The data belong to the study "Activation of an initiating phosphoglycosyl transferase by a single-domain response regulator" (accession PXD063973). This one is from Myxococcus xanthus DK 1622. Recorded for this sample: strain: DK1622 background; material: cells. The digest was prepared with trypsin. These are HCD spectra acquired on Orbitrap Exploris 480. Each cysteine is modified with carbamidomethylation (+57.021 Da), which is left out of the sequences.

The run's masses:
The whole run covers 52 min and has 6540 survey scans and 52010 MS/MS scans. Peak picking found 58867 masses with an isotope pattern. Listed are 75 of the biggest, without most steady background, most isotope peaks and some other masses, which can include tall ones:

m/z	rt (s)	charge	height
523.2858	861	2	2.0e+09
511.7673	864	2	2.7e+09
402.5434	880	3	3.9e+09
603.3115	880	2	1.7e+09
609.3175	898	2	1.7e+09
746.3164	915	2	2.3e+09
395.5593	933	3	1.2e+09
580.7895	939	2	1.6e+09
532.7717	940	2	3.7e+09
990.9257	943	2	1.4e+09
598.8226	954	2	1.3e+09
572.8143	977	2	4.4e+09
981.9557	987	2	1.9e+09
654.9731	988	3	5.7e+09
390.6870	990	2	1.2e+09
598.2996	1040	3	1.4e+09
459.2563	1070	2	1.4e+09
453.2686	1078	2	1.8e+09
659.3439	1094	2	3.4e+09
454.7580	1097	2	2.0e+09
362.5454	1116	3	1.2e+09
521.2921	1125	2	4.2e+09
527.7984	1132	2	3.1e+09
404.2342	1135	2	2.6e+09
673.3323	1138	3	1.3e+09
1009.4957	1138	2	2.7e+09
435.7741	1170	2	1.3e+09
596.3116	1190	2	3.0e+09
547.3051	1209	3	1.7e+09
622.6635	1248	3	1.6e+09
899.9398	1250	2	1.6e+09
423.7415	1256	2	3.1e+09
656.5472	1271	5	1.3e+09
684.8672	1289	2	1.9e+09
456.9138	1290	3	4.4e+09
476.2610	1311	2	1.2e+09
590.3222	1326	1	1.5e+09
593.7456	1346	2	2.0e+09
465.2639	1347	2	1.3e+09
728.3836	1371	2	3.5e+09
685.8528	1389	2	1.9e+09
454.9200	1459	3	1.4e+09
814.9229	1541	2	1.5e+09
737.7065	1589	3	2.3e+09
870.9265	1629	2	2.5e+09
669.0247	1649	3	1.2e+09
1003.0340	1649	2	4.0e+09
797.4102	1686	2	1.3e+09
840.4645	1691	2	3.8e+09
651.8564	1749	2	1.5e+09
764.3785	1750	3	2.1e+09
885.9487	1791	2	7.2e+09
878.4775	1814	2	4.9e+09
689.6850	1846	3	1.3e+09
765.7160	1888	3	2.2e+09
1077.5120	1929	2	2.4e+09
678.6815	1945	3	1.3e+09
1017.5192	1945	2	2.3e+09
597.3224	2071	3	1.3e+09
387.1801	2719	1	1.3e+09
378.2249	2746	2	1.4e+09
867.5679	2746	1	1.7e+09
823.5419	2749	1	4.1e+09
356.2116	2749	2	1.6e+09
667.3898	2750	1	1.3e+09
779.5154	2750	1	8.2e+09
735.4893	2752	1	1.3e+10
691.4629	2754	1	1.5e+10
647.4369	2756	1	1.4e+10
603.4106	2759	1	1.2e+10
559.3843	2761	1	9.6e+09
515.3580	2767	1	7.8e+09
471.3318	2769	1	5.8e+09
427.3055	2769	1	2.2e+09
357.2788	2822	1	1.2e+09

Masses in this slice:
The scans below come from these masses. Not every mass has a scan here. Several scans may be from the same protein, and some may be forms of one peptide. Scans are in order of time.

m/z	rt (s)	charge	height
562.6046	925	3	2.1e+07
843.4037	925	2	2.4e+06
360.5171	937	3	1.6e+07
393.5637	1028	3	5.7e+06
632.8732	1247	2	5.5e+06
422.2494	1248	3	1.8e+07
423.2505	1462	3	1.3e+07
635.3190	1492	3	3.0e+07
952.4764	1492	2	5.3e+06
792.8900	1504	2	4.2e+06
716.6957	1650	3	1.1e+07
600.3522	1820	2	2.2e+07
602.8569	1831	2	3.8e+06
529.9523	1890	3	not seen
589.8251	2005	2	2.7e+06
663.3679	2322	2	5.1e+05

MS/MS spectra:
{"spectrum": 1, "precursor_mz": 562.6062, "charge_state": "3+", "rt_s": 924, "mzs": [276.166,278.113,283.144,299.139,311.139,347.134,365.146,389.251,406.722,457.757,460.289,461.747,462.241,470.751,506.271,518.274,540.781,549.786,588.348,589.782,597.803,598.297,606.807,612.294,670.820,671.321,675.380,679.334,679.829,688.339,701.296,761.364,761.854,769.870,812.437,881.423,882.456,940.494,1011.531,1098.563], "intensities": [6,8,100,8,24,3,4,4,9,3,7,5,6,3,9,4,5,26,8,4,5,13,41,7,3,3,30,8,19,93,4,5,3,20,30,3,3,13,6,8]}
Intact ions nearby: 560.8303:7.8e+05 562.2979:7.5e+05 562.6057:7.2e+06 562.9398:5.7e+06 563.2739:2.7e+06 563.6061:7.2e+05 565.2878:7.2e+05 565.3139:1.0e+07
Peak labels: y2 at 276.17 | y3 at 389.25 | y4 at 460.29 | y5 at 588.35 | y6 at 675.38 | y7 at 812.44 | y7++ at 406.72 | y8 at 940.49 | y8++ at 470.75 | y9 at 1011.53 | y9++ at 506.27 | y10 at 1098.56 | y10++ at 549.79 | y11++ at 606.81 | y12++ at 688.34 | y13++ at 769.87 | b2 at 311.14 | y8-H2O++ at 461.75 | y8-NH3++ at 462.24 | y10-H2O++ at 540.78 | y11-H2O++ at 597.80 | y11-NH3++ at 598.30 | y12-H2O++ at 679.33 | y12-NH3++ at 679.83 | y13-NH3++ at 761.36 | a2 at 283.14 | int(YN) at 278.11 | int(YNS-H2O) at 347.13 | int(YNS) at 365.15
Proposed peptides:
* FYYNSAQHSQALTR, very strong, 99%

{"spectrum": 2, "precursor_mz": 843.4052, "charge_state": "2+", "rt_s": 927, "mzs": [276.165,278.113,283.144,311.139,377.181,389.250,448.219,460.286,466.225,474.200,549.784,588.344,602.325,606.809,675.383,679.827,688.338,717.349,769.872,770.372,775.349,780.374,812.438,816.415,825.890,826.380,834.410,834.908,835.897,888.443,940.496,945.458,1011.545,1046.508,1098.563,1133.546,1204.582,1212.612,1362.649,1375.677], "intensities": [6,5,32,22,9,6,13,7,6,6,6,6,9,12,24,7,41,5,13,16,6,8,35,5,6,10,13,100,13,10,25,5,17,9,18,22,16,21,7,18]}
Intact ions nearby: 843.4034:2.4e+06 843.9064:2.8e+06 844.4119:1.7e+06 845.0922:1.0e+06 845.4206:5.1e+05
The same neutral mass as scan 1, at another charge and at about the same time. Shared peaks include scan 1's y7, y8, y9, y10, y10++, y11++, y12++ and y13++.
Peak labels: y2 at 276.17 | y3 at 389.25 | y4 at 460.29 | y5 at 588.34 | y6 at 675.38 | y7 at 812.44 | y8 at 940.50 | y9 at 1011.55 | y10 at 1098.56 | y10++ at 549.78 | y11 at 1212.61 | y11++ at 606.81 | y12 at 1375.68 | y12++ at 688.34 | y13++ at 769.87 | b2 at 311.14 | b3 at 474.20 | y12-NH3++ at 679.83 | a2 at 283.14 | precursor-H2O++ at 834.41 | precursor-NH3++ at 834.91 | int(YN) at 278.11 | y13++ isotope at 770.37
Proposed peptides:
* FYYNSAQHSQALTR, very strong, 99%

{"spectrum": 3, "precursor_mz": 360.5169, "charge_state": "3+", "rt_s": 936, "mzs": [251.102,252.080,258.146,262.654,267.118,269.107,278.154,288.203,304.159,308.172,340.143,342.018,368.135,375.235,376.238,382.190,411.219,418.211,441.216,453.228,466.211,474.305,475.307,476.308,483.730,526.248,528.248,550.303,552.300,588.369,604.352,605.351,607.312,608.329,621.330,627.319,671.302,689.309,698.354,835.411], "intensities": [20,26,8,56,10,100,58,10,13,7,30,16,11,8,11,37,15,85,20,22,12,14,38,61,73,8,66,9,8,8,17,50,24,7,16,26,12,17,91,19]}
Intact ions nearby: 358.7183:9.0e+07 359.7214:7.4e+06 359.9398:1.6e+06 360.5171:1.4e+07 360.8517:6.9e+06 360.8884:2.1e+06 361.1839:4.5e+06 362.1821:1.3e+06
Peak labels: y2 at 278.15 | y3 at 441.22 | y4 at 528.25 | y5 at 627.32 | y6 at 698.35 | y7 at 835.41 | y7++ at 418.21 | y8++ at 483.73 | b3 at 382.19 | b4 at 453.23 | b5 at 552.30 | int(SY) at 251.10 | int(AVS) at 258.15 | int(MH) at 269.11 | int(HAV) at 308.17 | int(MHA) at 340.14
Proposed peptides:
* LMHAVSYMK, very strong, 99%

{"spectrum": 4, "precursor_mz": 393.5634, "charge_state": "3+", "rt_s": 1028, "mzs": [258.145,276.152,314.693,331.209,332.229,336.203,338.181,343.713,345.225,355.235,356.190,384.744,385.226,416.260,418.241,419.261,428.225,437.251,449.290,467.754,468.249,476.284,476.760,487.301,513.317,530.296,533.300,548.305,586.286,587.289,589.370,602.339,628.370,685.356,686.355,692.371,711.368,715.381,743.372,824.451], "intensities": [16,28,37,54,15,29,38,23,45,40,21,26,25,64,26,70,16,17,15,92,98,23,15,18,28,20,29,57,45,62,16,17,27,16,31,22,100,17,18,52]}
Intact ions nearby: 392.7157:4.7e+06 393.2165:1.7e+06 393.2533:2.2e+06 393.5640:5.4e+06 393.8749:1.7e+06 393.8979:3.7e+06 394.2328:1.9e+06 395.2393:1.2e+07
Peak labels: y3 at 332.23 | y4 at 419.26 | y5 at 548.31 | y6 at 711.37 | y6++ at 356.19 | y7 at 824.45 | y8++ at 476.76 | y9++ at 533.30 | b3 at 355.24 | y5-H2O at 530.30 | y8-H2O++ at 467.75 | y8-NH3++ at 468.25
Proposed peptides:
* LLQIYESGKK, very strong, 99%

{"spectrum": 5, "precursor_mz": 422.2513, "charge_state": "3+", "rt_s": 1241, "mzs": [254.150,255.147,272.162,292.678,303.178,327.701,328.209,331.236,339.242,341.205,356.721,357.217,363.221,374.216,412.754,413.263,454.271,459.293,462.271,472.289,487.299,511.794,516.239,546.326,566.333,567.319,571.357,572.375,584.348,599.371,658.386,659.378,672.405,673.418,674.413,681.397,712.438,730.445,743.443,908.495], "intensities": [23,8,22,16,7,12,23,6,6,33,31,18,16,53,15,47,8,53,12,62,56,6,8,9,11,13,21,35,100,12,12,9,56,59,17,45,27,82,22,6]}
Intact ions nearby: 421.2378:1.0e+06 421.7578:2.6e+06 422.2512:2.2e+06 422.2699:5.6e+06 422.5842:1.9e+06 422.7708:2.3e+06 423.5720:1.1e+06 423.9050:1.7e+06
Peak labels: y2 at 303.18 | y3 at 374.22 | y4 at 487.30 | b5 at 584.35 | b5++ at 292.68 | b6 at 681.40 | b6++ at 341.21 | b5-H2O at 566.33 | b5-NH3 at 567.32 | int(KLD) at 357.22 | int(KLDP) at 454.27
Proposed peptides:
* NLKLDPPLAQR, very strong, 99%

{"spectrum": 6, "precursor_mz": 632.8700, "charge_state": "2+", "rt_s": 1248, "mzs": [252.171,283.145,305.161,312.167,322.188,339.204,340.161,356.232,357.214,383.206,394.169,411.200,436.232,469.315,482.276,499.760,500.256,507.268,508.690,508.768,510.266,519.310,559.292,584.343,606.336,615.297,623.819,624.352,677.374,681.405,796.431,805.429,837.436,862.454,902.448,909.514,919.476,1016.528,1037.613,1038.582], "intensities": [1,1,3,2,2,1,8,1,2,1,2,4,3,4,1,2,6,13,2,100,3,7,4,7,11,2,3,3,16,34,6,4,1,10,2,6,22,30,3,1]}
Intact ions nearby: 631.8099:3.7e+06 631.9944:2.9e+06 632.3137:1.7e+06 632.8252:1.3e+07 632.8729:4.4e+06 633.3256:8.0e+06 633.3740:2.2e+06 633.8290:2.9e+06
Peak labels: y7 at 796.43 | y8 at 909.51 | y9 at 1037.61 | y9++ at 519.31 | b3 at 356.23 | b4 at 469.32 | b5 at 584.34 | b6 at 681.41 | b3-NH3 at 339.20 | precursor-NH3++ at 624.35 | int(KLD) at 357.21
Proposed peptides:
* NLKLDPPLAQR, very strong, 99%

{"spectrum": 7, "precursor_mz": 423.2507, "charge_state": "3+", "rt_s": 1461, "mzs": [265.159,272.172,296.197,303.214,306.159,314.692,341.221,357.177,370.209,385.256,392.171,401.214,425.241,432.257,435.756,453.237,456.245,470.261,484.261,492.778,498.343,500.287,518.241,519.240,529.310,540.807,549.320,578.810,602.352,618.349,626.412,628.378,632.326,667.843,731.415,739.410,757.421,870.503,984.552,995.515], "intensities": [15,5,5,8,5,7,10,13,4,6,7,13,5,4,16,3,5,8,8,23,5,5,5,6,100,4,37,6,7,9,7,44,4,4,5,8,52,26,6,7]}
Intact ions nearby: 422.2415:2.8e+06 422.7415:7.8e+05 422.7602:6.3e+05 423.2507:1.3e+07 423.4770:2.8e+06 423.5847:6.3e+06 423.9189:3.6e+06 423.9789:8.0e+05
Peak labels: y2 at 303.21 | y3 at 432.26 | y4 at 529.31 | y4++ at 265.16 | y5 at 628.38 | y5++ at 314.69 | y6 at 757.42 | y7 at 870.50 | y7++ at 435.76 | y8 at 984.55 | y8++ at 492.78 | y9++ at 549.32 | y6-H2O at 739.41 | y6-H2O++ at 370.21 | y8-NH3++ at 484.26 | y9-NH3++ at 540.81 | int(LLN) at 341.22 | int(NLE) at 357.18 | int(NLEV) at 456.25 | int(LNLE) at 470.26
Proposed peptides:
* GLLNLEVPERK, very strong, 99%

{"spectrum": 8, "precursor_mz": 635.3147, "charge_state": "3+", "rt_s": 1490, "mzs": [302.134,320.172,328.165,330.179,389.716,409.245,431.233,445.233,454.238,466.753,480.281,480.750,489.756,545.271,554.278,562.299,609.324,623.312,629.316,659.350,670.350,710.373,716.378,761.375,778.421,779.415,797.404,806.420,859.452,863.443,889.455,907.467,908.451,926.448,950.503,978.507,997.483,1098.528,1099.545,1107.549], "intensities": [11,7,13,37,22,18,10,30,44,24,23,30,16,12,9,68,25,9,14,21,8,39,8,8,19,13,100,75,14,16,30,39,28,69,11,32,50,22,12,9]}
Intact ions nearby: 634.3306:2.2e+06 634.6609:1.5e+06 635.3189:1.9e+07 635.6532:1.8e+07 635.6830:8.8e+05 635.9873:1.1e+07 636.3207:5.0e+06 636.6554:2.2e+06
Peak labels: y3 at 409.25 | y4 at 480.28 | y5 at 609.32 | y6 at 710.37 | y7 at 797.40 | y8 at 926.45 | y9 at 997.48 | y10 at 1098.53 | b2 at 320.17 | b4 at 562.30 | b5 at 659.35 | b5++ at 330.18 | b6 at 806.42 | b7 at 907.47 | b7++ at 454.24 | b8 at 978.51 | b8++ at 489.76 | b9 at 1107.55 | b9++ at 554.28 | b4-NH3 at 545.27 | b7-H2O at 889.46 | b7-H2O++ at 445.23 | b8-H2O++ at 480.75 | a6 at 778.42 | precursor-H2O+++ at 629.32 | int(TAE) at 302.13
Proposed peptides:
* YRLEPFTAESTEAYVK, strong, 90%

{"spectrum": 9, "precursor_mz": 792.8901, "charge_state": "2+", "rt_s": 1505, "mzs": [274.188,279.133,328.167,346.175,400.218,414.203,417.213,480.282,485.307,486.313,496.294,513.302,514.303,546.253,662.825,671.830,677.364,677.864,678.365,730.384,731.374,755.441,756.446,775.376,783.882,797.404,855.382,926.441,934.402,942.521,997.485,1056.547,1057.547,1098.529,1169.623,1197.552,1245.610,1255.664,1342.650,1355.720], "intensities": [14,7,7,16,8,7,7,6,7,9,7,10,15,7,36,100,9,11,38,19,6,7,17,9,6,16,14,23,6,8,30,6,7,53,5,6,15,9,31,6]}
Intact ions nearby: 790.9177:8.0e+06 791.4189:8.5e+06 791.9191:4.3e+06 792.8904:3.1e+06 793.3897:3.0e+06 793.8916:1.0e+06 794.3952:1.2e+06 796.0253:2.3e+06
Against scan 8, the neutral mass is about 319.16 Da lighter. Recurring here: scan 8's y4, y7, y8, y9 and y10.
Peak labels: y4 at 480.28 | y7 at 797.40 | y8 at 926.44 | y9 at 997.49 | y10 at 1098.53 | y11 at 1245.61 | y12 at 1342.65 | y12++ at 671.83 | y12-H2O++ at 662.83 | precursor-H2O++ at 783.88 | int(PFT-H2O) at 328.17 | int(PFT) at 346.18 | int(PFTA) at 417.21 | int(PFTAE) at 546.25
Proposed peptides:
* LEPFTAESTEAYVK, very strong, 99%

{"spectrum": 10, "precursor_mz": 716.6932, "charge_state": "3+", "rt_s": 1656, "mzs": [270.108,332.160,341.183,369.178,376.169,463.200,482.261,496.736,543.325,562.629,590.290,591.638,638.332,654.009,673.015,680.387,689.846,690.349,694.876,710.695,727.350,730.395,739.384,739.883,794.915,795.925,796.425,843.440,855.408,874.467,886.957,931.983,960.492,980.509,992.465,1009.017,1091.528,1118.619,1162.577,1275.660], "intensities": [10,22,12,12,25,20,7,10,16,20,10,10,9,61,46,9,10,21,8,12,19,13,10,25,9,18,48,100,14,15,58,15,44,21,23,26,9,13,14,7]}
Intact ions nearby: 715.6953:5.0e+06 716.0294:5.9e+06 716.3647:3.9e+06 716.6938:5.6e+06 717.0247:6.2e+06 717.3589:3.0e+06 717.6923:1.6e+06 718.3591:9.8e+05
Peak labels: y6 at 590.29 | y7 at 727.35 | y8 at 855.41 | y9 at 992.47 | y9++ at 496.74 | y10 at 1091.53 | y11 at 1162.58 | y12 at 1275.66 | y12++ at 638.33 | y13++ at 694.88 | y14++ at 730.40 | y15++ at 794.92 | y16++ at 843.44 | y17++ at 886.96 | y17+++ at 591.64 | y18++ at 960.49 | y19++ at 1009.02 | y19+++ at 673.02 | b3 at 376.17 | b4 at 463.20 | precursor-H2O+++ at 710.70 | int(PFS) at 332.16
Proposed peptides:
* MPFSPEALLAVHQHSSGSPR, very strong, 99%

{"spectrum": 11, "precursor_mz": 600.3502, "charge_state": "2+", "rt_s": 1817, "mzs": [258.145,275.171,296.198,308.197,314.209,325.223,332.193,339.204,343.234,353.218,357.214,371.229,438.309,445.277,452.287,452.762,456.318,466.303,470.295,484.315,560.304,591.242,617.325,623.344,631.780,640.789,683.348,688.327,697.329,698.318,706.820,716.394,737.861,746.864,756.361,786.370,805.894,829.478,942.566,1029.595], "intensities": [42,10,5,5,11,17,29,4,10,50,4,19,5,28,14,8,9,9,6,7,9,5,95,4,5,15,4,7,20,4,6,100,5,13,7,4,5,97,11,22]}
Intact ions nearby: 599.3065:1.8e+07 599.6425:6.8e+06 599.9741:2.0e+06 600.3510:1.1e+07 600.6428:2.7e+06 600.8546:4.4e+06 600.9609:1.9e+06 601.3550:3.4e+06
Peak labels: y3 at 275.17 | y4 at 332.19 | y5 at 445.28 | y6 at 560.30 | y7 at 617.33 | y8 at 716.39 | y9 at 829.48 | y10 at 942.57 | y11 at 1029.60 | b3 at 258.15 | b4 at 371.23 | b5 at 484.32 | b4-H2O at 353.22 | b5-H2O at 466.30 | a4 at 343.23 | a5 at 456.32 | int(LSI-H2O) at 296.20 | int(LSI) at 314.21
Proposed peptides:
* GLSILVGDIGAGK, strong, 90%

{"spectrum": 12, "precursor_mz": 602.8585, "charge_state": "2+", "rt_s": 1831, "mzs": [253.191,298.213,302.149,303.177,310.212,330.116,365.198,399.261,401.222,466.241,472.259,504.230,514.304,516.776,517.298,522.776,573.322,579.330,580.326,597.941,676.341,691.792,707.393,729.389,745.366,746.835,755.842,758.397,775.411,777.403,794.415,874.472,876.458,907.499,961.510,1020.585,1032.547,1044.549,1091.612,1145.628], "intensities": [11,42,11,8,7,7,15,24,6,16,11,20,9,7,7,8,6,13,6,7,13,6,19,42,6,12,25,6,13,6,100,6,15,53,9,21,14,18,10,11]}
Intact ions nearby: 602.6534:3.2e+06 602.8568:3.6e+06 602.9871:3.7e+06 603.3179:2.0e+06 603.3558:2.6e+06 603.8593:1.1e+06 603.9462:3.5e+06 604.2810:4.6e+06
Peak labels: y2 at 303.18 | y3 at 466.24 | y4 at 579.33 | y6 at 794.42 | y7 at 907.50 | y8 at 1020.59 | y9 at 1091.61 | b3 at 298.21
Proposed peptides:
* LALLSQLYQR, very strong, 99%
Looks chimeric with: LSEM[Oxidation]ALLASVVHTYQK [z=3] - y5 at 676.34 | y6 at 775.41 | y8 at 961.51 | y9 at 1032.55 | y10 at 1145.63

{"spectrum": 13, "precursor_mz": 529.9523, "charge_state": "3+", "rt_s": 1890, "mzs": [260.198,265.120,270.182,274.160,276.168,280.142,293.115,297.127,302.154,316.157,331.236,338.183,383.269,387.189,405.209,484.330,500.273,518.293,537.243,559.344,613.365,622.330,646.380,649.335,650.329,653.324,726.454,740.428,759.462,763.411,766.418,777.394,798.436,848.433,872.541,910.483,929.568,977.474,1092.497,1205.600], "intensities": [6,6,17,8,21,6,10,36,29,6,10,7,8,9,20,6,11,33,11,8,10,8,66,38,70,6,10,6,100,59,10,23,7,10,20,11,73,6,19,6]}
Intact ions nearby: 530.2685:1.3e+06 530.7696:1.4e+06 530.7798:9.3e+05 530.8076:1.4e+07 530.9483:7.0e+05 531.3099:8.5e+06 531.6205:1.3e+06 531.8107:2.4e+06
Peak labels: y2 at 276.17 | y3 at 405.21 | y4 at 518.29 | y5 at 649.34 | y6 at 777.39 | y7 at 848.43 | y8 at 977.47 | y9 at 1092.50 | y10 at 1205.60 | b3 at 270.18 | b4 at 383.27 | b7 at 740.43
Proposed peptides:
* AVVLIDEAQMLETR, very strong, 99%
Looks chimeric with: MGILSDIALK [z=2] - y2 at 260.20 | b3 at 302.15 | y3 at 331.24 | y5 at 559.34 | y6 at 646.38 | y7 at 759.46 | y9 at 929.57

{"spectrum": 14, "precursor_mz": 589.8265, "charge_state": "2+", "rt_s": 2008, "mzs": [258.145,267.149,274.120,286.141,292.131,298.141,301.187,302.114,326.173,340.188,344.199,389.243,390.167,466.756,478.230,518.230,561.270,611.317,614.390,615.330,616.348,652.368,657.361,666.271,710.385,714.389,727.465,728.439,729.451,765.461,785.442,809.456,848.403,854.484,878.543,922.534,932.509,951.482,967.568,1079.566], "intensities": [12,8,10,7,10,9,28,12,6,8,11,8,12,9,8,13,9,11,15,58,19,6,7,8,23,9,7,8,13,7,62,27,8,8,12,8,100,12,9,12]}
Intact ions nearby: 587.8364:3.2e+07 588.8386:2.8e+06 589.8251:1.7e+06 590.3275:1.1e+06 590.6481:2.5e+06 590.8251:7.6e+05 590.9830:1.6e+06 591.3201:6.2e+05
Peak labels: y3 at 389.24 | y5 at 615.33 | y7 at 785.44 | y8 at 932.51 | y8++ at 466.76 | y9 at 1079.57 | y2-H2O at 258.15 | int(LPE) at 340.19
Proposed peptides:
* VFFGLPEIEK, very strong, 99%

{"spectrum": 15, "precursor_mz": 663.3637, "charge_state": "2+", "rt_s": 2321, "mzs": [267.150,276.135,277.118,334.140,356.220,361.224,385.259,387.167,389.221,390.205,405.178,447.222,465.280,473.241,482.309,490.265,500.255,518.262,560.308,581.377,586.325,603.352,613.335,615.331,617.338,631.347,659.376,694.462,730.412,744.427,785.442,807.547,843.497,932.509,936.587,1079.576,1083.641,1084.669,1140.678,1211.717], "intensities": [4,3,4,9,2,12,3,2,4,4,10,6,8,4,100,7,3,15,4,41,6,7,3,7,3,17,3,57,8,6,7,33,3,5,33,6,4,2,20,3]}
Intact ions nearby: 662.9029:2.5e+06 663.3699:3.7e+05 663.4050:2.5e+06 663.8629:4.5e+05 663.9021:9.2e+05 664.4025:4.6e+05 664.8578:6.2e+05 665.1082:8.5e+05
Against scan 14, this peptide measures about 147.07 Da heavier. Recurring here: scan 14's y5, y7, y8 and y9.
Peak labels: y5 at 615.33 | y7 at 785.44 | y8 at 932.51 | y9 at 1079.58
Proposed peptides:
* FVFFGLPEIEK, moderate, 75%

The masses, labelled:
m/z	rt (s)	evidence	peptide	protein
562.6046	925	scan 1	FYYNSAQHSQALTR	General secretion pathway protein A (Q1D0C1)
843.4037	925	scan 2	FYYNSAQHSQALTR	General secretion pathway protein A (Q1D0C1)
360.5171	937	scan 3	LMHAVSYMK	General secretion pathway protein A (Q1D0C1)
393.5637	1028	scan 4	LLQIYESGKK	General secretion pathway protein A (Q1D0C1)
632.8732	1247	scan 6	NLKLDPPLAQR	General secretion pathway protein A (Q1D0C1)
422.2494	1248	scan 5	NLKLDPPLAQR	General secretion pathway protein A (Q1D0C1)
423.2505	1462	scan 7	GLLNLEVPERK	General secretion pathway protein A (Q1D0C1)
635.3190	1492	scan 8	YRLEPFTAESTEAYVK	General secretion pathway protein A (Q1D0C1)
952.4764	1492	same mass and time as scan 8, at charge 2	YRLEPFTAESTEAYVK	General secretion pathway protein A (Q1D0C1)
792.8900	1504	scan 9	LEPFTAESTEAYVK	General secretion pathway protein A (Q1D0C1)
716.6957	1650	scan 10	MPFSPEALLAVHQHSSGSPR	General secretion pathway protein A (Q1D0C1)
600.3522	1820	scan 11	GLSILVGDIGAGK	General secretion pathway protein A (Q1D0C1)
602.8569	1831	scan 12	LALLSQLYQR	General secretion pathway protein A (Q1D0C1)
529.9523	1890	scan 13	AVVLIDEAQMLETR	General secretion pathway protein A (Q1D0C1)
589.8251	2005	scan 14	VFFGLPEIEK	General secretion pathway protein A (Q1D0C1)
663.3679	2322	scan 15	FVFFGLPEIEK (uncertain)	General secretion pathway protein A (Q1D0C1), if the peptide is right

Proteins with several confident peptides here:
- Scans 1, 2, 3, 4, 5, 6, 7, 8, 9, 10, 11, 12, 13 and 14: 12 peptides of General secretion pathway protein A (MXAN_5765, Q1D0C1). These scans cover residues 23-58, 109-142, 150-160, 165-185, 190-205 and 216-235 of its 314 residues. Scan 15 may belong here too.